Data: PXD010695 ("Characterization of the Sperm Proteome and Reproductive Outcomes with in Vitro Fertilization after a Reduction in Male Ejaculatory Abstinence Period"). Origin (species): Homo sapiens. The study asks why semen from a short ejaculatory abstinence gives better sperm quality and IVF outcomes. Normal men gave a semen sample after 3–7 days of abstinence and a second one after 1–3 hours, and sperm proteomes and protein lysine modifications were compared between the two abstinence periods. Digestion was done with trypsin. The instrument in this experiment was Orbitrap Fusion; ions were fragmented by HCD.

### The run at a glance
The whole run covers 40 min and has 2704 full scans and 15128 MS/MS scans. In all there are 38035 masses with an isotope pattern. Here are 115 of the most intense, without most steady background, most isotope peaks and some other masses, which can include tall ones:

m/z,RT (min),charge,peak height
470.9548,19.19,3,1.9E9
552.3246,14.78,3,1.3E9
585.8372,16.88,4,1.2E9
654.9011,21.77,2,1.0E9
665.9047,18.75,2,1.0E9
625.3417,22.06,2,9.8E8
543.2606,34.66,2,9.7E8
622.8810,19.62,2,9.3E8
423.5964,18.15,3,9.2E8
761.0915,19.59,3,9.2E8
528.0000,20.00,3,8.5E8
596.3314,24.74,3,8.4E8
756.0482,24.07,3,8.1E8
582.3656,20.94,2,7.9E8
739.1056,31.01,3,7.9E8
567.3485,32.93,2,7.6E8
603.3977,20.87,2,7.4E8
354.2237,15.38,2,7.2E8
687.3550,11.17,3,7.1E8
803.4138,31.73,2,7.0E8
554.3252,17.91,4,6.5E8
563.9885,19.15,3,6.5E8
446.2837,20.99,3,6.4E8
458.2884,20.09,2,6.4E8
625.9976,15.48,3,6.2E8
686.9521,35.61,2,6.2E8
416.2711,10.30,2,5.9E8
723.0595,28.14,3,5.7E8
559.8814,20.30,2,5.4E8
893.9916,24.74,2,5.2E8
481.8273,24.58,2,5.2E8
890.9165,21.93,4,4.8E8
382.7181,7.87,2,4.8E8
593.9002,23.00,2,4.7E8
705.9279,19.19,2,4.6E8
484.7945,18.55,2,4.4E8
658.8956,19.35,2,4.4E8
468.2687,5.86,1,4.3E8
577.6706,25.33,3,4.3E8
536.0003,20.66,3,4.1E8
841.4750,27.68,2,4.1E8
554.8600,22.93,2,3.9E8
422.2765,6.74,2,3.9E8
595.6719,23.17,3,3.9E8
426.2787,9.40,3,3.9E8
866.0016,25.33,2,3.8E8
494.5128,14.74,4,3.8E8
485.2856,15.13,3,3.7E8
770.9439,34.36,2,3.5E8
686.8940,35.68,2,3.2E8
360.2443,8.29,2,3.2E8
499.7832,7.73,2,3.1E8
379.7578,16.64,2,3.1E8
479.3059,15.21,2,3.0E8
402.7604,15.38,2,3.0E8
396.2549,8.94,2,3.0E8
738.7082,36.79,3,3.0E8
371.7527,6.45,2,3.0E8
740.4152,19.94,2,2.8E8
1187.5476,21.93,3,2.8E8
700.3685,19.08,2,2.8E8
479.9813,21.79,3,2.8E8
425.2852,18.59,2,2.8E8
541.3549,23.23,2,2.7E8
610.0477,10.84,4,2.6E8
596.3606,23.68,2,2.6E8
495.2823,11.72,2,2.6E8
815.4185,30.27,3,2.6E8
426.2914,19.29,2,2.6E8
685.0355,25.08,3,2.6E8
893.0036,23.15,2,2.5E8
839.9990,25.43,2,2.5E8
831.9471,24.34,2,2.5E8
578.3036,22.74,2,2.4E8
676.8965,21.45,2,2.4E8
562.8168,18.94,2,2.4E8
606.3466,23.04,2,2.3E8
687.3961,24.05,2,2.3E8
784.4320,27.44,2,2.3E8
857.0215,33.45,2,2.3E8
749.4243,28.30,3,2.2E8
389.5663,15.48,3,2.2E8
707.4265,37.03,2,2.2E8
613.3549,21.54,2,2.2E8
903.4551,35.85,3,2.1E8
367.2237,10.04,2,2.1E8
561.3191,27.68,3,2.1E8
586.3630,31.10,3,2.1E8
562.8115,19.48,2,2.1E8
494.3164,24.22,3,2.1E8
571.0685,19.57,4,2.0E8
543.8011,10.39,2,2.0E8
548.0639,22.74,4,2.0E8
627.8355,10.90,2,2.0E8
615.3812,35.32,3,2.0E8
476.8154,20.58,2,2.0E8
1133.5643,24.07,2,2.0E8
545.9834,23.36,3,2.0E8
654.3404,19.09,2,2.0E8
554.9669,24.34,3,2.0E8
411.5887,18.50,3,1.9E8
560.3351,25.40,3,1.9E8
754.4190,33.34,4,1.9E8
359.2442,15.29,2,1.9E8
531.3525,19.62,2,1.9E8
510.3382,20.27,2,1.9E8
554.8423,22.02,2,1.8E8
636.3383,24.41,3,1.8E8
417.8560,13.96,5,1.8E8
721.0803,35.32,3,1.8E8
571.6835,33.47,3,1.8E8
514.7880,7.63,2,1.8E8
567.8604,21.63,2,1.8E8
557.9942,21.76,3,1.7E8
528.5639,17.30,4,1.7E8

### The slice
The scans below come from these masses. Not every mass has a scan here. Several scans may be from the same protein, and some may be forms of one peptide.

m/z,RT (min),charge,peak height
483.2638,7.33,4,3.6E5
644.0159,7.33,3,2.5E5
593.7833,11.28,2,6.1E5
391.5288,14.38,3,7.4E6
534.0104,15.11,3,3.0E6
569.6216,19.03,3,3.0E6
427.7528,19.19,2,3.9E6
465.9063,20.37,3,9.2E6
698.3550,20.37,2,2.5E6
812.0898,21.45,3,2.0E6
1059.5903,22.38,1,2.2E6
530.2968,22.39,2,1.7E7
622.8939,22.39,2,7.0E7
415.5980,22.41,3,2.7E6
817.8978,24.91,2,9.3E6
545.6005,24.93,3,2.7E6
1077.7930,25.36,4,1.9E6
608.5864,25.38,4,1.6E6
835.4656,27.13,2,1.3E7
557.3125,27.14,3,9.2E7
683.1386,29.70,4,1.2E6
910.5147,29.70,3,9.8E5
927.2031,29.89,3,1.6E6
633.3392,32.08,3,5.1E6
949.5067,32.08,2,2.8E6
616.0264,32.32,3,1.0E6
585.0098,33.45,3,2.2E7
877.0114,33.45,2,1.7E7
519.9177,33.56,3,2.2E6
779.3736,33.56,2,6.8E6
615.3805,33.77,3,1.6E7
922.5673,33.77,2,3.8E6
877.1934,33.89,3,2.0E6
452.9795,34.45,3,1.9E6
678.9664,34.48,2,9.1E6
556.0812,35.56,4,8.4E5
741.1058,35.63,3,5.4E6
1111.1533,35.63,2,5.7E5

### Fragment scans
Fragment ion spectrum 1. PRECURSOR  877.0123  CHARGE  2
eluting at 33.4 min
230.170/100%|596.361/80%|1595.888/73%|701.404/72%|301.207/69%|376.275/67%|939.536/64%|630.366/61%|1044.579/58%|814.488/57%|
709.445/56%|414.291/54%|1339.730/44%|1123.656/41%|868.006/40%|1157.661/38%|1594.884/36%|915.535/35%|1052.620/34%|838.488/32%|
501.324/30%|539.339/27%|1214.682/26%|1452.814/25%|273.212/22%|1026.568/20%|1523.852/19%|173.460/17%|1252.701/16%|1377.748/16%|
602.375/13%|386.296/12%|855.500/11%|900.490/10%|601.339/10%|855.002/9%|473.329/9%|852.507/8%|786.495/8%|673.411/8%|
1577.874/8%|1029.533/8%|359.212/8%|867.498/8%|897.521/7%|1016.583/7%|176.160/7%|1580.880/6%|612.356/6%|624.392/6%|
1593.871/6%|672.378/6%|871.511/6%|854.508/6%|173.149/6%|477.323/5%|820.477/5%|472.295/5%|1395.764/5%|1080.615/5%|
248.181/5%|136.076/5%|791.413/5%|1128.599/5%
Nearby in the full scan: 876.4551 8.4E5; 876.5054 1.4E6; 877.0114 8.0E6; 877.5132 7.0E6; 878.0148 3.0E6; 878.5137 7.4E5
Matched peaks:
* 376.275 = y1 +K(tmt)
* 539.339 = y2 +Y
* 596.361 = y3 +G
* 709.445 = y4 +L
* 838.488 = y5 +E
* 939.536 = y6 +T
* 1052.620 = y7 +L
* 1123.656 = y8 +A
* 1252.701 = y9 +E
* 1339.730 = y10 +S
* 1452.814 = y11 +L
* 301.207 = b1 +(tmt)-A
* 414.291 = b2 +L
* 501.324 = b3 +S
* 630.366 = b4 +E
* 701.404 = b5 +A
* 814.488 = b6 +L
* 915.535 = b7 +T
* 1044.579 = b8 +E
* 1157.661 = b9 +L
* 1214.682 = b10 +G
* 1377.748 = b11 +Y
* 820.477 = y5-H2O
* 612.356 = b4-H2O
* 897.521 = b7-H2O
* 1026.568 = b8-H2O
* 273.212 = a1
* 386.296 = a2
* 473.329 = a3
* 602.375 = a4
* 673.411 = a5
* 786.495 = a6
* 1016.583 = a8
* 868.006 = precursor-H2O^2
* 136.076 = immonium Y
* 230.170 = tag ion
Possible peptides:
- (tmt)-ALSEALTELGYK(tmt) [0.99]
Protein: Serine hydroxymethyltransferase, cytosolic (SHMT1, P34896)

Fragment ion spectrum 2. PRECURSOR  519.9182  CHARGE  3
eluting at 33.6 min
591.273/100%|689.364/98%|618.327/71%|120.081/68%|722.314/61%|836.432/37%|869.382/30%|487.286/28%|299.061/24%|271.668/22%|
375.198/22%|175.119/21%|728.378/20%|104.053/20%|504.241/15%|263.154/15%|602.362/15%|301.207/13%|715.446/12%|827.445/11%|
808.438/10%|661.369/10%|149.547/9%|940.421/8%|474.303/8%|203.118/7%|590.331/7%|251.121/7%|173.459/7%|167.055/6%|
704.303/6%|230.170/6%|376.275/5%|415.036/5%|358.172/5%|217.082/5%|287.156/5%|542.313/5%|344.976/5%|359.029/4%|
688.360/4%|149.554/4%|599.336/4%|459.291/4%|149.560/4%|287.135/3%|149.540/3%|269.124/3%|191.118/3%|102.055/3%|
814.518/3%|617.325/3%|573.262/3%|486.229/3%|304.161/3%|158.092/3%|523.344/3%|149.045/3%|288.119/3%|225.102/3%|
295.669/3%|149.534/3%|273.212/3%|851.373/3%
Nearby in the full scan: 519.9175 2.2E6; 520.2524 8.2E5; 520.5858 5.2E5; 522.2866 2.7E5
Matched peaks:
* 175.119 = y1 +R
* 304.161 = y2 +E
* 375.198 = y3 +A
* 504.241 = y4 +E
* 591.273 = y5 +S
* 722.314 = y6 +M
* 869.382 = y7 +F
* 940.421 = y8 +A
* 301.207 = b1 +(tmt)-A
* 487.286 = b2 +W
* 618.327 = b3 +M
* 689.364 = b4 +A
* 836.432 = b5 +F
* 158.092 = y1-NH3
* 287.135 = y2-NH3
* 358.172 = y3-NH3
* 486.229 = y4-H2O
* 573.262 = y5-H2O
* 704.303 = y6-H2O
* 851.373 = y7-H2O
* 273.212 = a1
* 459.291 = a2
* 590.331 = a3
* 661.369 = a4
* 808.438 = a5
* 217.082 = internal SE
* 288.119 = internal SEA
* 102.055 = immonium E
* 104.053 = immonium M
* 120.081 = immonium F
* 230.170 = tag ion
Possible peptides:
- (tmt)-AWMAFMSEAER [0.99]
Protein: Protein kinase C and casein kinase substrate in neurons protein 2 (PACSIN2, Q9UNF0)

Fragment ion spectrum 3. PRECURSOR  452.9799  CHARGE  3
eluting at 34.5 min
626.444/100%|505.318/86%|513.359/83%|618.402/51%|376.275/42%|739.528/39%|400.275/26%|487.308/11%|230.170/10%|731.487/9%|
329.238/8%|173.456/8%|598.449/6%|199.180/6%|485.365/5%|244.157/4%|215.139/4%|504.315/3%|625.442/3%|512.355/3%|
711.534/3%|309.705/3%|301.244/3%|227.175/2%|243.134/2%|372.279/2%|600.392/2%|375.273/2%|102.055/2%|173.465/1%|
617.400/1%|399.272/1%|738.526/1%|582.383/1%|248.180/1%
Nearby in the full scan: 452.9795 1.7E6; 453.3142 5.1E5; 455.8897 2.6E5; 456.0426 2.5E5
Matched peaks:
* 376.275 = y1 +K(tmt)
* 505.318 = y2 +E
* 618.402 = y3 +L
* 309.705 = y3^2
* 731.487 = y4 +L
* 329.238 = b1 +(tmt)-V
* 400.275 = b2 +A
* 513.359 = b3 +L
* 626.444 = b4 +L
* 739.528 = b5 +L
* 487.308 = y2-H2O
* 244.157 = y2-H2O^2
* 600.392 = y3-H2O
* 301.244 = a1
* 372.279 = a2
* 485.365 = a3
* 598.449 = a4
* 711.534 = a5
* 199.180 = internal LL-CO
* 215.139 = internal LE-CO
* 227.175 = internal LL
* 243.134 = internal LE
* 102.055 = immonium E
* 230.170 = tag ion
Possible peptides:
- (tmt)-VALLLLEK(tmt) [0.99]
Protein: Mitochondrial inner membrane m-AAA protease component AFG3L2 (AFG3L2, Q9Y4W6) (or a close relative)

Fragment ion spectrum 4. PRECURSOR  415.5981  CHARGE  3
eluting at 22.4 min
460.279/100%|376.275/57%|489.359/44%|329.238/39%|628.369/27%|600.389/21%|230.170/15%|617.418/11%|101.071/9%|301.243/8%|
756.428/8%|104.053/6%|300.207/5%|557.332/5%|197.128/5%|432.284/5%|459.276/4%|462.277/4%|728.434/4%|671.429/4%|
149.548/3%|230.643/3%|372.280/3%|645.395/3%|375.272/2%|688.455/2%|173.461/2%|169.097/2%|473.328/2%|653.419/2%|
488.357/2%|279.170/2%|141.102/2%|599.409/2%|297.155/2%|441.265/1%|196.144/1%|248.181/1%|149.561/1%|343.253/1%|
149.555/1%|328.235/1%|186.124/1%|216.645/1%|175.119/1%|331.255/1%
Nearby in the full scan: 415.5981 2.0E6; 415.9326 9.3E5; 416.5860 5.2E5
Matched peaks:
* 376.275 = y1 +K(tmt)
* 489.359 = y2 +L
* 617.418 = y3 +Q
* 688.455 = y4 +A
* 329.238 = b1 +(tmt)-V
* 460.279 = b2 +M
* 557.332 = b3 +P
* 628.369 = b4 +A
* 756.428 = b5 +Q
* 599.409 = y3-H2O
* 600.389 = y3-NH3
* 671.429 = y4-NH3
* 301.243 = a1
* 432.284 = a2
* 728.434 = a5
* 141.102 = internal PA-CO
* 169.097 = internal PA
* 297.155 = internal PAQ
* 101.071 = immonium Q
* 104.053 = immonium M
* 230.170 = tag ion
Possible peptides:
- (tmt)-VMPAQLK(tmt) [0.99]
Protein: 26S proteasome non-ATPase regulatory subunit 1 (PSMD1, Q99460)

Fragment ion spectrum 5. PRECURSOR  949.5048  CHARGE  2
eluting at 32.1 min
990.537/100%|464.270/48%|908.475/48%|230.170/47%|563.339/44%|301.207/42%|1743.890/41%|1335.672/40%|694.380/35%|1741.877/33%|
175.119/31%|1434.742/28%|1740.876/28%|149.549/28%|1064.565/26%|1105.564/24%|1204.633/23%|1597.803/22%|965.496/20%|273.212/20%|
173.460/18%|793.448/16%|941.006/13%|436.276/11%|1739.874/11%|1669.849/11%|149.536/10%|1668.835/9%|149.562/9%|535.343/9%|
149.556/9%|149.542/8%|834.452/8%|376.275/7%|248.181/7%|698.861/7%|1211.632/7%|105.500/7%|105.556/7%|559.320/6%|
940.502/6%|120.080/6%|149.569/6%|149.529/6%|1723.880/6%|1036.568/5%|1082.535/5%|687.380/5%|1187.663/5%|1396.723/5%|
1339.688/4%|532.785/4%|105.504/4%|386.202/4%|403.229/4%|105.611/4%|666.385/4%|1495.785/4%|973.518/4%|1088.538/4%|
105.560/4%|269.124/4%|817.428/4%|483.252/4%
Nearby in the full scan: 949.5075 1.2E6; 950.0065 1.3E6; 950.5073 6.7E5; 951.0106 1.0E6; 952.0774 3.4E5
Matched peaks:
* 175.119 = y1 +R
* 403.229 = y3 +VE
* 559.320 = y5 +GV
* 687.380 = y6 +Q
* 834.452 = y7 +F
* 990.537 = y9 +GV
* 1105.564 = y10 +D
* 1204.633 = y11 +V
* 1335.672 = y12 +M
* 1434.742 = y13 +V
* 1597.803 = y14 +Y
* 301.207 = b1 +(tmt)-A
* 464.270 = b2 +Y
* 563.339 = b3 +V
* 694.380 = b4 +M
* 793.448 = b5 +V
* 908.475 = b6 +D
* 965.496 = b7 +G
* 1064.565 = b8 +V
* 1211.632 = b9 +F
* 1339.688 = b10 +Q
* 1396.723 = b11 +G
* 1495.785 = b12 +V
* 1723.880 = b14 +VE
* 386.202 = y3-NH3
* 817.428 = y7-NH3
* 973.518 = y9-NH3
* 1088.538 = y10-NH3
* 273.212 = a1
* 436.276 = a2
* 535.343 = a3
* 666.385 = a4
* 1036.568 = a8
* 940.502 = precursor-H2O^2
* 120.080 = immonium F
* 230.170 = tag ion
* 941.006 = precursor-H2O^2+i
Possible peptides:
- (tmt)-AYVMVDGVFQGVVER [0.99]
Protein: Beta-galactosidase-1-like protein (GLB1L, Q6UWU2)

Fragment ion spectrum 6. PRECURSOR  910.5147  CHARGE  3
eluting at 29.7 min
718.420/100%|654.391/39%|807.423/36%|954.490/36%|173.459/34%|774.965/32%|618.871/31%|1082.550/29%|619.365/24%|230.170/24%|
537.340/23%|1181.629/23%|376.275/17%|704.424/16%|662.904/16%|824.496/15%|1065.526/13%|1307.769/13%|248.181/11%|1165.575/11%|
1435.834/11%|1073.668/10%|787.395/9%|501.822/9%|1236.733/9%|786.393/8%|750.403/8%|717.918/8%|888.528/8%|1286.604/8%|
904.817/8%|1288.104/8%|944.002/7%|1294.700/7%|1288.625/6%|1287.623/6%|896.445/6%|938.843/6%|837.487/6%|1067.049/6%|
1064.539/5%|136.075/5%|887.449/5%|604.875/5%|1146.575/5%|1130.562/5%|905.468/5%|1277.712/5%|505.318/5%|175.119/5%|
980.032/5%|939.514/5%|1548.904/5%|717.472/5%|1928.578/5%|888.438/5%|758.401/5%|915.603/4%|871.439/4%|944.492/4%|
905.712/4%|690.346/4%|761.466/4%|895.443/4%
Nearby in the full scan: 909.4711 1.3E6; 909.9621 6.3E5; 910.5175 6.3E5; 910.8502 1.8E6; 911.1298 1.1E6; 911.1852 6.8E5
Matched peaks:
* 376.275 = y1 +K(tmt)
* 505.318 = y2 +E
* 619.365 = y3 +N
* 750.403 = y4 +M
* 807.423 = y5 +G
* 954.490 = y6 +F
* 1082.550 = y7 +Q
* 1181.629 = y8 +V
* 1294.700 = y9 +I
* 915.603 = b4
* 501.822 = b5^2 +S
* 1073.668 = b6 +A
* 537.340 = b6^2
* 1236.733 = b7 +Y
* 618.871 = b7^2
* 1307.769 = b8 +A
* 654.391 = b8^2
* 1435.834 = b9 +Q
* 718.420 = b9^2
* 1548.904 = b10 +I
* 774.965 = b10^2
* 824.496 = b11^2 +V
* 888.528 = b12^2 +Q
* 1064.539 = y7-H2O
* 1065.526 = y7-NH3
* 136.075 = immonium Y
* 230.170 = tag ion
Possible peptides:
- (tmt)-K(tmt)VTQSAYAQIVQFGMNEK(tmt) [0.99]
Protein: Mitochondrial inner membrane m-AAA protease component AFG3L2 (AFG3L2, Q9Y4W6)

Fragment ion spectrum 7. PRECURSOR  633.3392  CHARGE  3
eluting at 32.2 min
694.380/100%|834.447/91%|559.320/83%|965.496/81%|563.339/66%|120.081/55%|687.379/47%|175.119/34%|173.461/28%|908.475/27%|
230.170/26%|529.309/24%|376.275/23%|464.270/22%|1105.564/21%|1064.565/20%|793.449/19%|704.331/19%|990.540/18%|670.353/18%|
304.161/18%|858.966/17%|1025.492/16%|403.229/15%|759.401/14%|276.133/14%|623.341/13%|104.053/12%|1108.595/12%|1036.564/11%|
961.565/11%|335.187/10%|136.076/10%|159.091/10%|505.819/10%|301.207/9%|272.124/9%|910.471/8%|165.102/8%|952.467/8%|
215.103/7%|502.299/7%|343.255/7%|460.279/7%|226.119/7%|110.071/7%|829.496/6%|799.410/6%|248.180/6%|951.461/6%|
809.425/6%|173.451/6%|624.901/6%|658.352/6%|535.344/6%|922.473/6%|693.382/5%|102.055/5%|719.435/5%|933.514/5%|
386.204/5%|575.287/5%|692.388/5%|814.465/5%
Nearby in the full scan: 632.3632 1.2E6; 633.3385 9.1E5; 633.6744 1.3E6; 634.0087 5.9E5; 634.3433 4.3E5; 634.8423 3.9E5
The same neutral mass as scan 5, in a different charge state and at about the same time. The peaks in common include scan 5's b8, y1, y3, y5, y6, y7, y9 and y10.
Matched peaks:
* 175.119 = y1 +R
* 304.161 = y2 +E
* 403.229 = y3 +V
* 502.299 = y4 +V
* 559.320 = y5 +G
* 687.379 = y6 +Q
* 834.447 = y7 +F
* 933.514 = y8 +V
* 990.540 = y9 +G
* 1105.564 = y10 +D
* 799.410 = y14^2
* 301.207 = b1 +(tmt)-A
* 464.270 = b2 +Y
* 563.339 = b3 +V
* 694.380 = b4 +M
* 793.449 = b5 +V
* 908.475 = b6 +D
* 965.496 = b7 +G
* 1064.565 = b8 +V
* 386.204 = y3-NH3
* 670.353 = y6-NH3
* 335.187 = y6-H2O^2
* 535.344 = a3
* 1036.564 = a8
* 215.103 = internal VD
* 272.124 = internal VDG
* 276.133 = internal FQ
* 102.055 = immonium E
* 104.053 = immonium M
* 120.081 = immonium F
* 136.076 = immonium Y
* 230.170 = tag ion
Possible peptides:
- (tmt)-AYVMVDGVFQGVVER [0.99]
Protein: Beta-galactosidase-1-like protein (GLB1L, Q6UWU2)

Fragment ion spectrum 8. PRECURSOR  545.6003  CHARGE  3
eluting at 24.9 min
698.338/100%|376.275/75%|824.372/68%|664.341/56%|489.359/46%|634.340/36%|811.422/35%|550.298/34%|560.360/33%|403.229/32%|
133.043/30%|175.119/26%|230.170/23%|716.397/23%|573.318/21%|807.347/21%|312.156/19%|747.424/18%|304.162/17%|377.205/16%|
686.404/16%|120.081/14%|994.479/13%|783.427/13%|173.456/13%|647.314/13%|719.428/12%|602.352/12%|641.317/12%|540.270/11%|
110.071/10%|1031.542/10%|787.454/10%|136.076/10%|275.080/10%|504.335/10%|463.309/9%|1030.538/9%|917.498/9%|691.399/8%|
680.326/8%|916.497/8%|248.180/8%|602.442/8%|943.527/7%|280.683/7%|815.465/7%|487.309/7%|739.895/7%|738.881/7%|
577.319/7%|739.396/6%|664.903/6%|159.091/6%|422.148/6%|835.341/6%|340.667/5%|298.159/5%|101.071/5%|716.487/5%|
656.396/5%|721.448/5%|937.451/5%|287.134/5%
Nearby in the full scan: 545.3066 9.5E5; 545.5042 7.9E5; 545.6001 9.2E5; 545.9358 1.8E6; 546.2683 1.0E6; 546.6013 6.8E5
Matched peaks:
* 175.119 = y1 +R
* 304.162 = y2 +E
* 403.229 = y3 +V
* 550.298 = y4 +F
* 664.341 = y5 +N
* 824.372 = y6 +C(cam)
* 937.451 = y7 +L
* 994.479 = y8 +G
* 377.205 = b1 +(tmt)-M(ox)
* 540.270 = b2 +Y
* 641.317 = b3 +T
* 698.338 = b4 +G
* 811.422 = b5 +L
* 287.134 = y2-NH3
* 647.314 = y5-NH3
* 807.347 = y6-NH3
* 577.319 = b3-CH4SO
* 634.340 = b4-CH4SO
* 680.326 = b4-H2O
* 747.424 = b5-CH4SO
* 783.427 = a5
* 275.080 = internal C(cam)N
* 422.148 = internal C(cam)NF
* 120.081 = immonium F
* 133.043 = immonium C(cam)
* 136.076 = immonium Y
* 230.170 = tag ion
Possible peptides:
- (tmt)-M(ox)YTGLC(cam)NFVER [0.99]
Protein: Metalloproteinase inhibitor 3 (TIMP3, P35625)
Another precursor seems to contribute: (tmt)-MLQNVQMPSK(tmt), charge 3, m/z 545.31; its peaks: y1 376.275, y2 463.309, y3 560.360, b3 602.352, y4 691.399, b4 716.397, b5 815.465, b6 943.527

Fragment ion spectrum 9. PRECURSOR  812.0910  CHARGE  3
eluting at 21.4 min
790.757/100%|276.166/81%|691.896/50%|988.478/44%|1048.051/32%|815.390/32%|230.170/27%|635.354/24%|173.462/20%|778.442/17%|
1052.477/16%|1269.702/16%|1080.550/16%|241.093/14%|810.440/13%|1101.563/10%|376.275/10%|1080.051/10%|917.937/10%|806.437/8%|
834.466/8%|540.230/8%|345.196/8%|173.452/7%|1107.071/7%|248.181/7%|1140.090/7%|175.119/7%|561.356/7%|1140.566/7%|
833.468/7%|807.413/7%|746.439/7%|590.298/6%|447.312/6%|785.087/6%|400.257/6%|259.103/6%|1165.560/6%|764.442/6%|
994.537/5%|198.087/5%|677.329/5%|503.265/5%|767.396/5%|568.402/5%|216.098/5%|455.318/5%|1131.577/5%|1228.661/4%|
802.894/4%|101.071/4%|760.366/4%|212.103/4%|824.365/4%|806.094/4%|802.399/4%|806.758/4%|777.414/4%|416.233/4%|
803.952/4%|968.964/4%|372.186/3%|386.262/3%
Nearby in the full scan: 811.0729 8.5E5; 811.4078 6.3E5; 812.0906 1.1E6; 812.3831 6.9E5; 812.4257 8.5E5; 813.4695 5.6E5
Matched peaks:
* 175.119 = y1 +R
* 276.166 = y2 +T
* 815.390 = y7
* 1269.702 = y9 +PK(tmt)
* 635.354 = y9^2
* 691.896 = y10^2 +L
* 345.196 = b1 +(tmt)-D
* 416.233 = b2 +A
* 503.265 = b3 +S
* 590.298 = b4 +S
* 677.329 = b5 +S
* 824.365 = b6 +M(ox)
* 1052.477 = b8 +LD
* 1165.560 = b9 +L
* 810.440 = b11^2 +PK(tmt)
* 1080.051 = b16^2
* 760.366 = b6-CH4SO
* 988.478 = b8-CH4SO
* 1101.563 = b9-CH4SO
* 790.757 = precursor-CH4SO^3
* 540.230 = internal PPTED
* 568.402 = internal LPK(tmt)
* 230.170 = tag ion
* 1080.550 = b16^2+i
Possible peptides:
- (tmt)-DASSSM(ox)LDLPK(tmt)PPTEDTR [0.99]
Protein: Cilia- and flagella-associated protein 161 (CFAP161, Q6P656)

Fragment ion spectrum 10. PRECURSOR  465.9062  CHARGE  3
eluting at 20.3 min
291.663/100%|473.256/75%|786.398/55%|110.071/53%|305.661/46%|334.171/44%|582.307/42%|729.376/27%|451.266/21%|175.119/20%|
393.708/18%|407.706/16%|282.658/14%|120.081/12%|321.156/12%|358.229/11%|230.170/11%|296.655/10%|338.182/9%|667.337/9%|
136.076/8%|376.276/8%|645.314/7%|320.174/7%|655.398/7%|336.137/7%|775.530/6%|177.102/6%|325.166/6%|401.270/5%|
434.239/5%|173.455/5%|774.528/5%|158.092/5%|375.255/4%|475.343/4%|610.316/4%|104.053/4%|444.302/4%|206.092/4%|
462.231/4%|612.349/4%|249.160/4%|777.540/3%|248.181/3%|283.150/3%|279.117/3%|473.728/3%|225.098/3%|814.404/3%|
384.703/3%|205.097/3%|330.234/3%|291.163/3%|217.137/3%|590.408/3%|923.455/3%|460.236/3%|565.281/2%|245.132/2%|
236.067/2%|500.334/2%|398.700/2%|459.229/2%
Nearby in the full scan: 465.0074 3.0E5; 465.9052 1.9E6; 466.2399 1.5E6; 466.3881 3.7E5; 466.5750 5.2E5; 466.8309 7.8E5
Matched peaks:
* 175.119 = y1 +R
* 338.182 = y2 +Y
* 451.266 = y3 +L
* 582.307 = y4 +M
* 729.376 = y5 +F
* 786.398 = y6 +G
* 923.455 = y7 +H
* 462.231 = y7^2
* 358.229 = b1 +(tmt)-Q
* 473.256 = b2 +D
* 610.316 = b3 +H
* 305.661 = b3^2
* 667.337 = b4 +G
* 334.171 = b4^2
* 814.404 = b5 +F
* 407.706 = b5^2
* 158.092 = y1-NH3
* 320.174 = y2-H2O
* 321.156 = y2-NH3
* 434.239 = y3-NH3
* 565.281 = y4-NH3
* 296.655 = b3-H2O^2
* 325.166 = b4-H2O^2
* 398.700 = b5-H2O^2
* 330.234 = a1
* 460.236 = precursor-NH3^3
* 177.102 = internal GF-CO
* 205.097 = internal GF
* 217.137 = internal ML-CO
* 245.132 = internal ML
* 279.117 = internal FM
* 336.137 = internal GFM
* 104.053 = immonium M
* 110.071 = immonium H
* 120.081 = immonium F
* 136.076 = immonium Y
* 230.170 = tag ion
Possible peptides:
- (tmt)-QDHGFMLYR [0.99]
Protein: Beta-galactosidase-1-like protein (GLB1L, Q6UWU2)

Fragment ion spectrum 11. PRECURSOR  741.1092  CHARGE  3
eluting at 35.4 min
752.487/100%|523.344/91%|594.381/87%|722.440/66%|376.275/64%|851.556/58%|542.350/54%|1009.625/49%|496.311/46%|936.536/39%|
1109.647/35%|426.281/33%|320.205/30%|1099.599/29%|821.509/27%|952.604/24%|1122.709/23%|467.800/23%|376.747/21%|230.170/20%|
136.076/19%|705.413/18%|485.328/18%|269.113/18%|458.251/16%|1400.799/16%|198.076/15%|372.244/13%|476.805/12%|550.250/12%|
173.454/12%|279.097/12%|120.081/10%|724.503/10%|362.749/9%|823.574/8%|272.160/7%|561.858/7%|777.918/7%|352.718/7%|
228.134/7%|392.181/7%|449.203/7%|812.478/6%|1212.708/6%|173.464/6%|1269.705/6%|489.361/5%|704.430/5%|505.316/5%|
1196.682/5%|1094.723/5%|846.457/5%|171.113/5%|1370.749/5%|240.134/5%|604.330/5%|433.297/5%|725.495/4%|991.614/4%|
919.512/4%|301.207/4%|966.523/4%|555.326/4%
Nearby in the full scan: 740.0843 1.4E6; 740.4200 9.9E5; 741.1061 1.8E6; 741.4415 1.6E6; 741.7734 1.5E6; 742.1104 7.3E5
Matched peaks:
* 376.275 = y1 +K(tmt)
* 523.344 = y2 +F
* 594.381 = y3 +A
* 722.440 = y4 +Q
* 821.509 = y5 +V
* 936.536 = y6 +D
* 1099.599 = y7 +Y
* 1269.705 = y9 +GL
* 1370.749 = y10 +T
* 301.207 = b1 +(tmt)-A
* 372.244 = b2 +A
* 485.328 = b3 +L
* 542.350 = b4 +G
* 752.487 = b6 +PL
* 851.556 = b7 +V
* 952.604 = b8 +T
* 1009.625 = b9 +G
* 1122.709 = b10 +L
* 1400.799 = b12 +YD
* 704.430 = y4-H2O
* 705.413 = y4-NH3
* 919.512 = y6-NH3
* 991.614 = b9-H2O
* 171.113 = internal LG
* 228.134 = internal VQ
* 272.160 = internal TGL
* 279.097 = internal YD
* 392.181 = internal LYD
* 449.203 = internal GLYD
* 120.081 = immonium F
* 136.076 = immonium Y
* 230.170 = tag ion
Possible peptides:
- (tmt)-AALGPLVTGLYDVQAFK(tmt) [0.90]
Protein: Uridine 5'-monophosphate synthase (UMPS, P11172)

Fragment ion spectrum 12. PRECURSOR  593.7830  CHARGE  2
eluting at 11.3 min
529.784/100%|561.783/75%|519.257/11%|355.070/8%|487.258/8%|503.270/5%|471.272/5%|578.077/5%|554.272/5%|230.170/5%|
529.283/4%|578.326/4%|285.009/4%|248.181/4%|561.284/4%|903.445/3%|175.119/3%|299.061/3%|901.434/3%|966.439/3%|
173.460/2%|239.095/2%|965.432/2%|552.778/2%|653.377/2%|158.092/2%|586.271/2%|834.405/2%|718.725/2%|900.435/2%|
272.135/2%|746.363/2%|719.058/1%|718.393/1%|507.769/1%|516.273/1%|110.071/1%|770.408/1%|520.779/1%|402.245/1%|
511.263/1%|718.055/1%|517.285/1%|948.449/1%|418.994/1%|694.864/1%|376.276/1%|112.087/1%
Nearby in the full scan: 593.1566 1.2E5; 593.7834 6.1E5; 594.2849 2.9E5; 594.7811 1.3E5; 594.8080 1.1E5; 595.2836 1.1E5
Matched peaks:
* 175.119 = y1 +R
* 402.245 = y4 +LGG
* 158.092 = y1-NH3
* 272.135 = y3-NH3
* 746.363 = y7-CH4SO
* 834.405 = b5-CH4SO
* 948.449 = b7-CH4SO
* 561.783 = precursor-CH4SO^2
* 112.087 = immonium R-NH3
* 230.170 = tag ion
Possible peptides:
- (tmt)-M(ox)C(cam)M(ox)TLGGR [0.90]
Protein: Mitochondrial inner membrane m-AAA protease component AFG3L2 (AFG3L2, Q9Y4W6)

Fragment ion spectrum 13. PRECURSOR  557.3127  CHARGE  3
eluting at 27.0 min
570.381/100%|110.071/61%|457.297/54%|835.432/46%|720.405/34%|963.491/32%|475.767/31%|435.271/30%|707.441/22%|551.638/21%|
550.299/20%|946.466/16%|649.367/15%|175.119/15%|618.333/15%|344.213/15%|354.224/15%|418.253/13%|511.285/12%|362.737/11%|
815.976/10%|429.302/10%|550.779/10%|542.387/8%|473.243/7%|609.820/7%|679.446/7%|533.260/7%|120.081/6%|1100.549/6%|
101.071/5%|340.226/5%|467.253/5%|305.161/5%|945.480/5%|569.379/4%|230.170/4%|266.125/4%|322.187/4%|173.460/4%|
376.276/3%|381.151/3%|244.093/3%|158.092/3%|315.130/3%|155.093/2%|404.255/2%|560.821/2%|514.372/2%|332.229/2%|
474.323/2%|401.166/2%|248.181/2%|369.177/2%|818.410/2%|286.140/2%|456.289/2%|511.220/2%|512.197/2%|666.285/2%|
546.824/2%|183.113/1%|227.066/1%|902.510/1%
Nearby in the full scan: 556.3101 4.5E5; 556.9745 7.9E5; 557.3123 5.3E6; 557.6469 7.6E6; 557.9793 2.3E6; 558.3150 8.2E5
Matched peaks:
* 175.119 = y1 +R
* 322.187 = y2 +F
* 435.271 = y3 +L
* 550.299 = y4 +D
* 649.367 = y5 +V
* 720.405 = y6 +A
* 835.432 = y7 +D
* 963.491 = y8 +Q
* 1100.549 = y9 +H
* 550.779 = y9^2
* 344.213 = b1 +(tmt)-N
* 457.297 = b2 +L
* 570.381 = b3 +L
* 707.441 = b4 +H
* 354.224 = b4^2
* 418.253 = b5^2 +Q
* 475.767 = b6^2 +D
* 511.285 = b7^2 +A
* 560.821 = b8^2 +V
* 618.333 = b9^2 +D
* 158.092 = y1-NH3
* 305.161 = y2-NH3
* 818.410 = y7-NH3
* 945.480 = y8-H2O
* 946.466 = y8-NH3
* 473.243 = y8-H2O^2
* 467.253 = b6-NH3^2
* 609.820 = b9-NH3^2
* 429.302 = a2
* 542.387 = a3
* 679.446 = a4
* 551.638 = precursor-NH3^3
* 244.093 = internal QD
* 266.125 = internal HQ
* 286.140 = internal DAV
* 315.130 = internal QDA
* 381.151 = internal HQD
* 401.166 = internal DAVD
* 101.071 = immonium Q
* 110.071 = immonium H
* 120.081 = immonium F
* 230.170 = tag ion
Possible peptides:
- (tmt)-NLLHQDAVDLFR [0.99]
Protein: Synaptojanin-2-binding protein (SYNJ2BP, P57105)

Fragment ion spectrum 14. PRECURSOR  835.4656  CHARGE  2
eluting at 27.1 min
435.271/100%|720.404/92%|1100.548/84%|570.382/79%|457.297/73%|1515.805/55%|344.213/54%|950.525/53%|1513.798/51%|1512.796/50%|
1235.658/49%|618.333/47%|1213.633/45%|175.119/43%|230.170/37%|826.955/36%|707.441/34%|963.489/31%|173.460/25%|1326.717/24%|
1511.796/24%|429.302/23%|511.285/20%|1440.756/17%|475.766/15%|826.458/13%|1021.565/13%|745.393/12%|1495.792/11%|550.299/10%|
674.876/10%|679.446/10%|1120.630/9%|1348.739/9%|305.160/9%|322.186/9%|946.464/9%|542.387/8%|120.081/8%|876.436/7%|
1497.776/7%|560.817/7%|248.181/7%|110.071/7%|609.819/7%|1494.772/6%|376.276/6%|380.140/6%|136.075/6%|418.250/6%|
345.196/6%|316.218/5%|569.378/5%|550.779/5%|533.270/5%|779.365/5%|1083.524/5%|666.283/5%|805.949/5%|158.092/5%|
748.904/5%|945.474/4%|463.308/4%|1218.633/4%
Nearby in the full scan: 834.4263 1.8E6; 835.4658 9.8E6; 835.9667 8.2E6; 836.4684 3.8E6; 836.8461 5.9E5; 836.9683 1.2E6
The same neutral mass as scan 13, at another charge and at about the same time. Shared peaks include scan 13's y1, y2, y3, y4, y6, y8, y9 and y9^2.
Matched peaks:
* 175.119 = y1 +R
* 322.186 = y2 +F
* 435.271 = y3 +L
* 550.299 = y4 +D
* 720.404 = y6 +AV
* 963.489 = y8 +QD
* 1100.548 = y9 +H
* 550.779 = y9^2
* 1213.633 = y10 +L
* 1326.717 = y11 +L
* 344.213 = b1 +(tmt)-N
* 457.297 = b2 +L
* 570.382 = b3 +L
* 707.441 = b4 +H
* 950.525 = b6 +QD
* 475.766 = b6^2
* 1021.565 = b7 +A
* 511.285 = b7^2
* 1120.630 = b8 +V
* 560.817 = b8^2
* 1235.658 = b9 +D
* 618.333 = b9^2
* 1348.739 = b10 +L
* 674.876 = b10^2
* 158.092 = y1-NH3
* 305.160 = y2-NH3
* 418.250 = y3-NH3
* 533.270 = y4-NH3
* 945.474 = y8-H2O
* 946.464 = y8-NH3
* 1083.524 = y9-NH3
* 1218.633 = b9-NH3
* 609.819 = b9-NH3^2
* 316.218 = a1
* 429.302 = a2
* 542.387 = a3
* 679.446 = a4
* 826.458 = precursor-H2O^2
* 826.955 = precursor-NH3^2
* 110.071 = immonium H
* 120.081 = immonium F
* 230.170 = tag ion
Possible peptides:
- (tmt)-NLLHQDAVDLFR [0.99]
Protein: Synaptojanin-2-binding protein (SYNJ2BP, P57105)

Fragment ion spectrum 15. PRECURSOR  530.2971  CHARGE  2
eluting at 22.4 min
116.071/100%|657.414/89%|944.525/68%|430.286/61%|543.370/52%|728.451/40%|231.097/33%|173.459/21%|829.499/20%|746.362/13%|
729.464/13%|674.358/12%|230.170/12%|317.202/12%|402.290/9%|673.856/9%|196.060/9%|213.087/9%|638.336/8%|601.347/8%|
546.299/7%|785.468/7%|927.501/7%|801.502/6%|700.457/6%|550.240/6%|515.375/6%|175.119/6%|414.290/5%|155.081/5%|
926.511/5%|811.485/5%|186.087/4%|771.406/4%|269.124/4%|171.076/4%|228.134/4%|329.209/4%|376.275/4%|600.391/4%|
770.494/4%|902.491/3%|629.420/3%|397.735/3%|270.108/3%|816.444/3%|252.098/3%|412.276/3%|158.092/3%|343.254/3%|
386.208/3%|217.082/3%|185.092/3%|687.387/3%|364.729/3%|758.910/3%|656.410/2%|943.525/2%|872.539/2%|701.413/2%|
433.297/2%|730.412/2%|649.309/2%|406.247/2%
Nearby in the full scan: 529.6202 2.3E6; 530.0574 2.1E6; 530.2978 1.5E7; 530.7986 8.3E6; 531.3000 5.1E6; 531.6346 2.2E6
Matched peaks:
* 116.071 = y1 +P
* 231.097 = y2 +D
* 317.202 = b1 +(tmt)-S
* 430.286 = b2 +I
* 543.370 = b3 +I
* 657.414 = b4 +N
* 728.451 = b5 +A
* 829.499 = b6 +T
* 944.525 = b7 +D
* 213.087 = y2-H2O
* 412.276 = b2-H2O
* 811.485 = b6-H2O
* 926.511 = b7-H2O
* 927.501 = b7-NH3
* 402.290 = a2
* 515.375 = a3
* 629.420 = a4
* 700.457 = a5
* 801.502 = a6
* 158.092 = internal NA-CO
* 186.087 = internal NA
* 217.082 = internal TD
* 228.134 = internal IN
* 230.170 = tag ion
Possible peptides:
- (tmt)-SIINATDP [0.99]
Protein: Metalloproteinase inhibitor 3 (TIMP3, P35625)

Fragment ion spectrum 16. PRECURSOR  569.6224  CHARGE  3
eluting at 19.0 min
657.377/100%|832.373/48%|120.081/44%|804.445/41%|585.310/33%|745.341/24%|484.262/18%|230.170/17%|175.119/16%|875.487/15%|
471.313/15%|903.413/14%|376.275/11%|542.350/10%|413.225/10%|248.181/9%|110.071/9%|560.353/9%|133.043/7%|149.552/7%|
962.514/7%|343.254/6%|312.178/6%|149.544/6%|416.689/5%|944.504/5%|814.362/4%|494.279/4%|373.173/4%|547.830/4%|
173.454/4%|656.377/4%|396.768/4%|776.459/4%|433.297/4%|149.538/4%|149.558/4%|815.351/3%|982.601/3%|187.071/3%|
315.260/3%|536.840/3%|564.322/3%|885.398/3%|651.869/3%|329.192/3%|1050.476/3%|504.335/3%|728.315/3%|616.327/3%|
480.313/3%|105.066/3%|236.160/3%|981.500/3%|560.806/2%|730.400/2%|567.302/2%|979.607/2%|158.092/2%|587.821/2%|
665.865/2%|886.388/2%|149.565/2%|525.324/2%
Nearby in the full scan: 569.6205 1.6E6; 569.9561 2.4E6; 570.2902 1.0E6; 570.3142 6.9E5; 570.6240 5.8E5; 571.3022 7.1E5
Matched peaks:
* 175.119 = y1 +R
* 312.178 = y2 +H
* 413.225 = y3 +T
* 484.262 = y4 +A
* 585.310 = y5 +T
* 745.341 = y6 +C(cam)
* 373.173 = y6^2
* 832.373 = y7 +S
* 416.689 = y7^2
* 903.413 = y8 +A
* 1050.476 = y9 +F
* 343.254 = b1 +(tmt)-L
* 471.313 = b2 +Q
* 542.350 = b3 +A
* 657.377 = b4 +D
* 804.445 = b5 +F
* 875.487 = b6 +A
* 962.514 = b7 +S
* 158.092 = y1-NH3
* 567.302 = y5-H2O
* 728.315 = y6-NH3
* 814.362 = y7-H2O
* 815.351 = y7-NH3
* 885.398 = y8-H2O
* 886.388 = y8-NH3
* 525.324 = b3-NH3
* 944.504 = b7-H2O
* 315.260 = a1
* 187.071 = internal AD
* 110.071 = immonium H
* 120.081 = immonium F
* 133.043 = immonium C(cam)
* 230.170 = tag ion
Possible peptides:
- (tmt)-LQADFASC(cam)TATHR [0.99]
Protein: Polyamine-modulated factor 1-binding protein 1 (PMFBP1, Q8TBY8)

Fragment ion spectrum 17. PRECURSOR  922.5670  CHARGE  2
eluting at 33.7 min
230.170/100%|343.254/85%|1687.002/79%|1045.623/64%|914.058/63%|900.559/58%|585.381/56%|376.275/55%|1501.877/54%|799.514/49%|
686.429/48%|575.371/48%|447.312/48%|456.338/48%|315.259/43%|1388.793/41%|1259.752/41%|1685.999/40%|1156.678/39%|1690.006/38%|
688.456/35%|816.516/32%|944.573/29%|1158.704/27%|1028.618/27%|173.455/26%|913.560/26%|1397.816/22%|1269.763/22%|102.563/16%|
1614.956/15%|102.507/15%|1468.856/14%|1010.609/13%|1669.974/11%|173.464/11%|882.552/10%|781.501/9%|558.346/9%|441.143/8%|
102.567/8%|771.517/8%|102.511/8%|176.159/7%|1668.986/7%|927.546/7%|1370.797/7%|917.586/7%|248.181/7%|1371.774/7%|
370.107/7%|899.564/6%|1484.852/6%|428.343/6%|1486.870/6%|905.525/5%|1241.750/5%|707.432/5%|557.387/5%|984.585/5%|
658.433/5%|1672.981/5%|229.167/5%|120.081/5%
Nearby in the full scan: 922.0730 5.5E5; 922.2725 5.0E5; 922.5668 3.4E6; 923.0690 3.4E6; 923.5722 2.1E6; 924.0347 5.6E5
Matched peaks:
* 376.275 = y1 +K(tmt)
* 447.312 = y2 +A
* 575.371 = y3 +Q
* 688.456 = y4 +L
* 816.516 = y5 +Q
* 944.573 = y6 +Q
* 1045.623 = y7 +T
* 1158.704 = y8 +L
* 1259.752 = y9 +T
* 1388.793 = y10 +E
* 1501.877 = y11 +I
* 343.254 = b1 +(tmt)-I
* 456.338 = b2 +I
* 585.381 = b3 +E
* 686.429 = b4 +T
* 799.514 = b5 +L
* 900.559 = b6 +T
* 1028.618 = b7 +Q
* 1156.678 = b8 +Q
* 1269.763 = b9 +L
* 1397.816 = b10 +Q
* 1468.856 = b11 +A
* 558.346 = y3-NH3
* 927.546 = y6-NH3
* 1241.750 = y9-H2O
* 1371.774 = y10-NH3
* 1484.852 = y11-NH3
* 781.501 = b5-H2O
* 882.552 = b6-H2O
* 1010.609 = b7-H2O
* 315.259 = a1
* 428.343 = a2
* 557.387 = a3
* 658.433 = a4
* 771.517 = a5
* 913.560 = precursor-H2O^2
* 914.058 = precursor-NH3^2
* 230.170 = tag ion
Possible peptides:
- (tmt)-IIETLTQQLQAK(tmt) [0.99]
Protein: Prefoldin subunit 2 (PFDN2, Q9UHV9)

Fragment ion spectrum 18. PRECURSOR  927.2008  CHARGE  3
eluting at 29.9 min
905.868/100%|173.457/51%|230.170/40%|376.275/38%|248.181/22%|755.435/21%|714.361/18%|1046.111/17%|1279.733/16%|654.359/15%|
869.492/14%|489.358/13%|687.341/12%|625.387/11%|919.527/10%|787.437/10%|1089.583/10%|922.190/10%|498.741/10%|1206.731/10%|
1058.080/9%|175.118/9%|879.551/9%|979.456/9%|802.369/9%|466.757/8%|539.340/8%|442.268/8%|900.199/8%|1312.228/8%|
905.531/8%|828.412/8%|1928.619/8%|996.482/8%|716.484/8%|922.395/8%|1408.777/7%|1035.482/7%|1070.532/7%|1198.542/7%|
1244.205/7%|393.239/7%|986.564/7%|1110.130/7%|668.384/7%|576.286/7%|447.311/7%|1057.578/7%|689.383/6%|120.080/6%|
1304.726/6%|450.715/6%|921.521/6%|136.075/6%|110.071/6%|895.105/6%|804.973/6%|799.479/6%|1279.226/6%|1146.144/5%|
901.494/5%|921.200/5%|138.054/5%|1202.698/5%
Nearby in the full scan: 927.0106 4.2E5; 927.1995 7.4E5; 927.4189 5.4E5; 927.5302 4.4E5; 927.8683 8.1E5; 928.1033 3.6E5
Matched peaks:
* 376.275 = y1 +K(tmt)
* 489.358 = y2 +I
* 716.484 = y4 +NI
* 879.551 = y5 +Y
* 1206.731 = y8 +VEV
* 1408.777 = y10 +SD
* 1046.111 = y14^2
* 1110.130 = y15^2 +Q
* 689.383 = b4
* 787.437 = b10^2
* 901.494 = b12^2 +VE
* 1089.583 = b15^2 +VYN
* 1304.726 = y9-NH3
* 625.387 = b4-CH4SO
* 905.868 = precursor-CH4SO^3
* 921.200 = precursor-H2O^3
* 921.521 = precursor-NH3^3
* 136.075 = immonium Y
* 230.170 = tag ion
Possible peptides:
- (tmt)-M(ox)LAQPLK(tmt)DSDVEVYNIIK(tmt) [0.99]
Protein: Serine hydroxymethyltransferase, cytosolic (SHMT1, P34896)

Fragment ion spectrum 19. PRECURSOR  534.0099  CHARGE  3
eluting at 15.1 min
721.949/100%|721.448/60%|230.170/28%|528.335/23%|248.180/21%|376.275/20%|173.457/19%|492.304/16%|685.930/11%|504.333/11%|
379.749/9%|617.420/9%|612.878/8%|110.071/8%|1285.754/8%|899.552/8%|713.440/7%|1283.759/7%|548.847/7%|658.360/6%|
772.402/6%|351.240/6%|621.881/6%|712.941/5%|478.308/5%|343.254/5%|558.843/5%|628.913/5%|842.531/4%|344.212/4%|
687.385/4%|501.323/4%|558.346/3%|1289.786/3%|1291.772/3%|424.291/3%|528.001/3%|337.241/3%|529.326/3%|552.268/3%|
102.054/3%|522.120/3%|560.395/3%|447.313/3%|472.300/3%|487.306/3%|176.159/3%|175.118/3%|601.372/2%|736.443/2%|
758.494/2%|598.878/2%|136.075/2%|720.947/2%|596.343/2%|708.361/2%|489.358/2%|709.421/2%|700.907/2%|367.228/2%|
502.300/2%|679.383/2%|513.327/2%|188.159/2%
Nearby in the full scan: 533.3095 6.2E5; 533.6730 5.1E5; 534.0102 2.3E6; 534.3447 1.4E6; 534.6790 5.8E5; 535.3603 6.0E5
Matched peaks:
* 376.275 = y1 +K(tmt)
* 504.333 = y2 +Q
* 617.420 = y3 +L
* 842.531 = y5 +PQ
* 899.552 = y6 +G
* 628.913 = y7^2 +K(tmt)
* 344.212 = b1 +(tmt)-N
* 351.240 = b2^2 +K(tmt)
* 758.494 = b3 +G
* 379.749 = b3^2
* 492.304 = b5^2 +PQ
* 548.847 = b6^2 +L
* 612.878 = b7^2 +Q
* 487.306 = y2-NH3
* 528.001 = precursor-H2O^3
* 528.335 = precursor-NH3^3
* 230.170 = tag ion
Possible peptides:
- (tmt)-NK(tmt)GPQLQK(tmt) [0.99]
Protein: Uncharacterized protein FLJ45252 (Q6ZSR9)

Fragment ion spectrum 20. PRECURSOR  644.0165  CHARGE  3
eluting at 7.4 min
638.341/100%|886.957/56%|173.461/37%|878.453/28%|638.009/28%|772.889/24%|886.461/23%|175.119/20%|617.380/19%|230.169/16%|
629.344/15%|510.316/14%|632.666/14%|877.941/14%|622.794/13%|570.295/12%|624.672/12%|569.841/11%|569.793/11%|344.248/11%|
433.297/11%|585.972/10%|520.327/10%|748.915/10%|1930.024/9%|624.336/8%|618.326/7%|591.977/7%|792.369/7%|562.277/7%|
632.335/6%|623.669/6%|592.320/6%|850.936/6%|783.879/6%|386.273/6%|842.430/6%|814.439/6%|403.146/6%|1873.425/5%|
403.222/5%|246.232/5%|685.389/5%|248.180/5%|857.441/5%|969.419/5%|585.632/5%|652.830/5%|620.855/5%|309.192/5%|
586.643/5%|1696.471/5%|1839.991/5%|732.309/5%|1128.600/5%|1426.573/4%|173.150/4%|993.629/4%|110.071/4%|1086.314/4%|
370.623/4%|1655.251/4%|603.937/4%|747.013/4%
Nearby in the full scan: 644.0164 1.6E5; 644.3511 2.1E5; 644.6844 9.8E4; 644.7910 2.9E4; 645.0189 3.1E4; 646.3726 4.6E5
Matched peaks:
* 175.119 = y1 +R
* 562.277 = y4 +QMQ
* 792.369 = y6 +TE
* 772.889 = y10^2
* 386.273 = b1 +(tmt)-R
* 569.841 = b5^2
* 748.915 = b8^2 +TEQ
* 814.439 = b9^2 +M
* 638.009 = precursor-H2O^3
* 638.341 = precursor-NH3^3
* 1930.024 = precursor
* 110.071 = immonium H
* 230.169 = tag ion
Possible peptides:
- (tmt)-RHEK(tmt)ETEQMQR [0.99]
Protein: STE20-like serine/threonine-protein kinase (SLK, Q9H2G2)

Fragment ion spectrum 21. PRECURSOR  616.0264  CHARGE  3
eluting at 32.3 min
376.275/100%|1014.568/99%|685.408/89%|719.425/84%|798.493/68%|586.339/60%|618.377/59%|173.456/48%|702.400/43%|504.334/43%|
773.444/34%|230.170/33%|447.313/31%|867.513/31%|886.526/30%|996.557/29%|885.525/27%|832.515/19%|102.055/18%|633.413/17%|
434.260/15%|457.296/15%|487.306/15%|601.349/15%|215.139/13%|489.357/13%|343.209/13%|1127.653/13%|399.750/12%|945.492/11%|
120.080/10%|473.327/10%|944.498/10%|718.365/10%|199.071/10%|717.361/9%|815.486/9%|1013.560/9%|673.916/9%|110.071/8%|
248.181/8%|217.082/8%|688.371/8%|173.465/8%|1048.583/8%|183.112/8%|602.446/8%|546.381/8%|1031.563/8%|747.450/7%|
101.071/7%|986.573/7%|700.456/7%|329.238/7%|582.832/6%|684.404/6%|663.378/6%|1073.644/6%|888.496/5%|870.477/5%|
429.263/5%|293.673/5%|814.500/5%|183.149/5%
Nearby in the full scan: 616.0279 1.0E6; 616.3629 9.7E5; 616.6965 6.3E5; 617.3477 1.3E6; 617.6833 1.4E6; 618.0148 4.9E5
Matched peaks:
* 376.275 = y1 +K(tmt)
* 504.334 = y2 +Q
* 618.377 = y3 +N
* 719.425 = y4 +T
* 832.515 = y5 +I
* 1048.583 = y7 +SE
* 329.238 = b1 +(tmt)-V
* 457.296 = b2 +Q
* 586.339 = b3 +E
* 685.408 = b4 +V
* 798.493 = b5 +L
* 885.525 = b6 +S
* 1014.568 = b7 +E
* 1127.653 = b8 +I
* 487.306 = y2-NH3
* 601.349 = y3-NH3
* 702.400 = y4-NH3
* 814.500 = y5-H2O
* 815.486 = y5-NH3
* 1031.563 = y7-NH3
* 867.513 = b6-H2O
* 996.557 = b7-H2O
* 986.573 = a7
* 199.071 = internal SE-H2O
* 215.139 = internal IT
* 217.082 = internal SE
* 101.071 = immonium Q
* 102.055 = immonium E
* 230.170 = tag ion
Possible peptides:
- (tmt)-VQEVLSEITNQK(tmt) [0.99]
Protein: Thioredoxin reductase 3 (TXNRD3, Q86VQ6)
Another precursor seems to contribute: (tmt)-IVMEAIQQASVAK(tmt), charge 3, m/z 616.03; its peaks: y2 447.313, y3 546.381, y4 633.413, b5 773.444, b6 886.526, y8 1073.644

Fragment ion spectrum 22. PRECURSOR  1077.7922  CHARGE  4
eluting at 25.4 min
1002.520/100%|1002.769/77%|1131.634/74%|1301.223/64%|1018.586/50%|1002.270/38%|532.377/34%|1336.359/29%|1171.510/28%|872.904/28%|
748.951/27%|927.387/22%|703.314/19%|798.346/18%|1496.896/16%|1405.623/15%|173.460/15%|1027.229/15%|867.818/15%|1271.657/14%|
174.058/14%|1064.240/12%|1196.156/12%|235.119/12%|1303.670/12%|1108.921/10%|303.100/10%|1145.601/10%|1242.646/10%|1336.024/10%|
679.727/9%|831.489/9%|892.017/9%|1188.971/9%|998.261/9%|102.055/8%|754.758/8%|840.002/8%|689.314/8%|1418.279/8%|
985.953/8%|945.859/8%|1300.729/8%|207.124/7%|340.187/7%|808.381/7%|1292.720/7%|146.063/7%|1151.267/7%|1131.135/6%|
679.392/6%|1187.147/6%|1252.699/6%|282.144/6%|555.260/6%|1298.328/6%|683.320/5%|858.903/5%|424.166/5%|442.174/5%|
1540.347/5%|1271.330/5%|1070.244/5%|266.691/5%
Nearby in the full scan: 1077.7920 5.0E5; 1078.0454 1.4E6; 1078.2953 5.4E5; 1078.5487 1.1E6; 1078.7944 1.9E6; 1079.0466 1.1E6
Matched peaks:
* 532.377 = y2 +K(tmt)R
* 266.691 = y2^2
* 831.489 = y5 +PSD
* 1496.896 = y10
* 748.951 = y10^2
* 892.017 = y13^2 +SAQ
* 1018.586 = y16^2 +PGV
* 679.392 = y16^3
* 1131.634 = y18^2 +PE
* 754.758 = y18^3
* 1196.156 = y19^2 +E
* 1252.699 = y20^2 +L
* 1301.223 = y21^2 +P
* 867.818 = y21^3
* 1418.279 = y23^2 +PH
* 945.859 = y23^3
* 1540.347 = y25^2 +PF
* 1027.229 = y25^3
* 1070.244 = y26^3 +E
* 1151.267 = y28^3 +QD
* 1188.971 = y29^3 +I
* 1271.330 = y31^3 +SC(cam)
* 1303.670 = y32^3 +P
* 1336.024 = y33^3 +P
* 1002.270 = y33^4
* 174.058 = b1 +(ac)-M
* 303.100 = b2 +E
* 1187.147 = y19-H2O^2
* 1292.720 = y21-NH3^2
* 146.063 = a1
* 207.124 = internal PH-CO
* 235.119 = internal PH
* 282.144 = internal PPS
* 340.187 = internal PLE
* 442.174 = internal PPSC(cam)
* 555.260 = internal PPSC(cam)I
* 683.320 = internal PPSC(cam)IQ
* 102.055 = immonium E
* 679.727 = y16^3+i
* 1002.520 = y33^4+i
* 1002.769 = y33^4+2i
* 1271.657 = y31^3+i
* 1336.359 = y33^3+i
Possible peptides:
- (ac)-MEPPSC(cam)IQDEPFPHPLEPEPGVSAQPGPGK(tmt)PSDK(tmt)R [0.99]
Protein: TBC1 domain family member 4 (TBC1D4, O60343)

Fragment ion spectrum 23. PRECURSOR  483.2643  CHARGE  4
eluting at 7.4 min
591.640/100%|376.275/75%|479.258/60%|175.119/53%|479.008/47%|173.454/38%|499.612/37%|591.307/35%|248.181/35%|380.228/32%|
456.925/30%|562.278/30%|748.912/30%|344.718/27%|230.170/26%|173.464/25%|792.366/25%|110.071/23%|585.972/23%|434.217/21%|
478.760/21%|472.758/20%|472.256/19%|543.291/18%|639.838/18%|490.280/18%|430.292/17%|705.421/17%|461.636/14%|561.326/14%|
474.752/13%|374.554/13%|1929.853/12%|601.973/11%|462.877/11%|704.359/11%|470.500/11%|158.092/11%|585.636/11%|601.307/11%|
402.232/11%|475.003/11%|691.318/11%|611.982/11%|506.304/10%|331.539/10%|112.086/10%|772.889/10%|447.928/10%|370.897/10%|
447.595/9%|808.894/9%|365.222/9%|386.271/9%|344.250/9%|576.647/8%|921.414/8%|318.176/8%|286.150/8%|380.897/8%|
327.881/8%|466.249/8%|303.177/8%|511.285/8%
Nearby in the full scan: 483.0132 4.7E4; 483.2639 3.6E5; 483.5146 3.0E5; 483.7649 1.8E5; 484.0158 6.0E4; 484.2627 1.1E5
Same neutral mass as scan 20, in a different charge state and at about the same time. Recurring here: scan 20's b1, b8^2, y1, y4, y6 and y10^2.
Matched peaks:
* 175.119 = y1 +R
* 303.177 = y2 +Q
* 434.217 = y3 +M
* 562.278 = y4 +Q
* 691.318 = y5 +E
* 792.366 = y6 +T
* 921.414 = y7 +E
* 639.838 = y8^2 +K(tmt)
* 704.359 = y9^2 +E
* 772.889 = y10^2 +H
* 386.271 = b1 +(tmt)-R
* 380.228 = b5^3
* 456.925 = b7^3 +TE
* 748.912 = b8^2 +Q
* 499.612 = b8^3
* 543.291 = b9^3 +M
* 585.972 = b10^3 +Q
* 158.092 = y1-NH3
* 286.150 = y2-NH3
* 506.304 = b2-NH3
* 318.176 = b3-NH3^2
* 561.326 = b5-NH3^2
* 478.760 = precursor-H2O^4
* 479.008 = precursor-NH3^4
* 110.071 = immonium H
* 112.086 = immonium R-NH3
* 230.170 = tag ion
* 479.258 = precursor-NH3^4+i
Possible peptides:
- (tmt)-RHEK(tmt)ETEQMQR [0.99]
Protein: STE20-like serine/threonine-protein kinase (SLK, Q9H2G2)

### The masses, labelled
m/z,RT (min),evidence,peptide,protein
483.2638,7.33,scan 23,(tmt)-RHEK(tmt)ETEQMQR,SLK
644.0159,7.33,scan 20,(tmt)-RHEK(tmt)ETEQMQR,SLK
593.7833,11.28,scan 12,(tmt)-M(ox)C(cam)M(ox)TLGGR,AFG3L2
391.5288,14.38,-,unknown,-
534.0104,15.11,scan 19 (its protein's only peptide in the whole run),(tmt)-NK(tmt)GPQLQK(tmt),Uncharacterized protein FLJ45252 (Q6ZSR9) (rests on one peptide)
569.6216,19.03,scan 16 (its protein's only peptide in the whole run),(tmt)-LQADFASC(cam)TATHR,PMFBP1 (rests on one peptide)
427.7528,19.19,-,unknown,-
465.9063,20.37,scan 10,(tmt)-QDHGFMLYR,GLB1L
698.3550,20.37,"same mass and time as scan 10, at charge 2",(tmt)-QDHGFMLYR,GLB1L
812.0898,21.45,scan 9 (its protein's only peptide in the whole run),(tmt)-DASSSM(ox)LDLPK(tmt)PPTEDTR,CFAP161 (rests on one peptide)
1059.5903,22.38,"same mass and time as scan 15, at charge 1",(tmt)-SIINATDP,TIMP3
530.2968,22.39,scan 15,(tmt)-SIINATDP,TIMP3
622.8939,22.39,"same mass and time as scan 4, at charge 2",(tmt)-VMPAQLK(tmt),PSMD1
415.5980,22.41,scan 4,(tmt)-VMPAQLK(tmt),PSMD1
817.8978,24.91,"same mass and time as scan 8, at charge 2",(tmt)-M(ox)YTGLC(cam)NFVER,TIMP3
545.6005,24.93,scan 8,(tmt)-M(ox)YTGLC(cam)NFVER,TIMP3
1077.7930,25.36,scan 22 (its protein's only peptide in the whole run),(ac)-MEPPSC(cam)IQDEPFPHPLEPEPGVSAQPGPGK(tmt)PSDK(tmt)R,TBC1D4 (rests on one peptide)
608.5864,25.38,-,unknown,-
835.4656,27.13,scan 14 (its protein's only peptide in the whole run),(tmt)-NLLHQDAVDLFR,SYNJ2BP (rests on one peptide)
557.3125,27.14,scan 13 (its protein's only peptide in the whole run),(tmt)-NLLHQDAVDLFR,SYNJ2BP (rests on one peptide)
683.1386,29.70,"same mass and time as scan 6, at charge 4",(tmt)-K(tmt)VTQSAYAQIVQFGMNEK(tmt),AFG3L2
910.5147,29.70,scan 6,(tmt)-K(tmt)VTQSAYAQIVQFGMNEK(tmt),AFG3L2
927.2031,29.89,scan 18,(tmt)-M(ox)LAQPLK(tmt)DSDVEVYNIIK(tmt),SHMT1
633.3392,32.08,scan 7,(tmt)-AYVMVDGVFQGVVER,GLB1L
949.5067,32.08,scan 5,(tmt)-AYVMVDGVFQGVVER,GLB1L
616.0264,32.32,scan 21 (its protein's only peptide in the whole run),(tmt)-VQEVLSEITNQK(tmt),TXNRD3 (rests on one peptide)
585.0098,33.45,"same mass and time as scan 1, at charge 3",(tmt)-ALSEALTELGYK(tmt),SHMT1
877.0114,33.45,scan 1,(tmt)-ALSEALTELGYK(tmt),SHMT1
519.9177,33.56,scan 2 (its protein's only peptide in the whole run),(tmt)-AWMAFMSEAER,PACSIN2 (rests on one peptide)
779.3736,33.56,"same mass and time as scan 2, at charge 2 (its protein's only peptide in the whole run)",(tmt)-AWMAFMSEAER,PACSIN2 (rests on one peptide)
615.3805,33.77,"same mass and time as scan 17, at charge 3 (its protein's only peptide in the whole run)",(tmt)-IIETLTQQLQAK(tmt),PFDN2 (rests on one peptide)
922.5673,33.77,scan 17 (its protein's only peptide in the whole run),(tmt)-IIETLTQQLQAK(tmt),PFDN2 (rests on one peptide)
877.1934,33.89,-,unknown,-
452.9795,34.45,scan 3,(tmt)-VALLLLEK(tmt),AFG3L2 (or a close relative)
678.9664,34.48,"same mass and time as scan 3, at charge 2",(tmt)-VALLLLEK(tmt),AFG3L2 (or a close relative)
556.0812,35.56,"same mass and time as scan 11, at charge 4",(tmt)-AALGPLVTGLYDVQAFK(tmt),UMPS
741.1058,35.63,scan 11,(tmt)-AALGPLVTGLYDVQAFK(tmt),UMPS
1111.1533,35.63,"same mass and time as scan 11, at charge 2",(tmt)-AALGPLVTGLYDVQAFK(tmt),UMPS

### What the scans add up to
- Scans 1 and 18: 2 peptides of Serine hydroxymethyltransferase, cytosolic (SHMT1, P34896). These scans cover residues 21-38 and 337-348 of its 483 residues.
- Scans 3, 6 and 12: 3 peptides of Mitochondrial inner membrane m-AAA protease component AFG3L2 (AFG3L2, Q9Y4W6). These scans cover residues 625-632, 652-669 and 726-733 of its 797 residues. 1 of the peptides could also come from a close relative.
- Scans 5, 7 and 10: 2 peptides of Beta-galactosidase-1-like protein (GLB1L, Q6UWU2). These scans cover residues 409-417 and 441-455 of its 654 residues.
- Scans 8 and 15: 2 peptides of Metalloproteinase inhibitor 3 (TIMP3, P35625). These scans cover residues 113-123 and 204-211 of its 211 residues.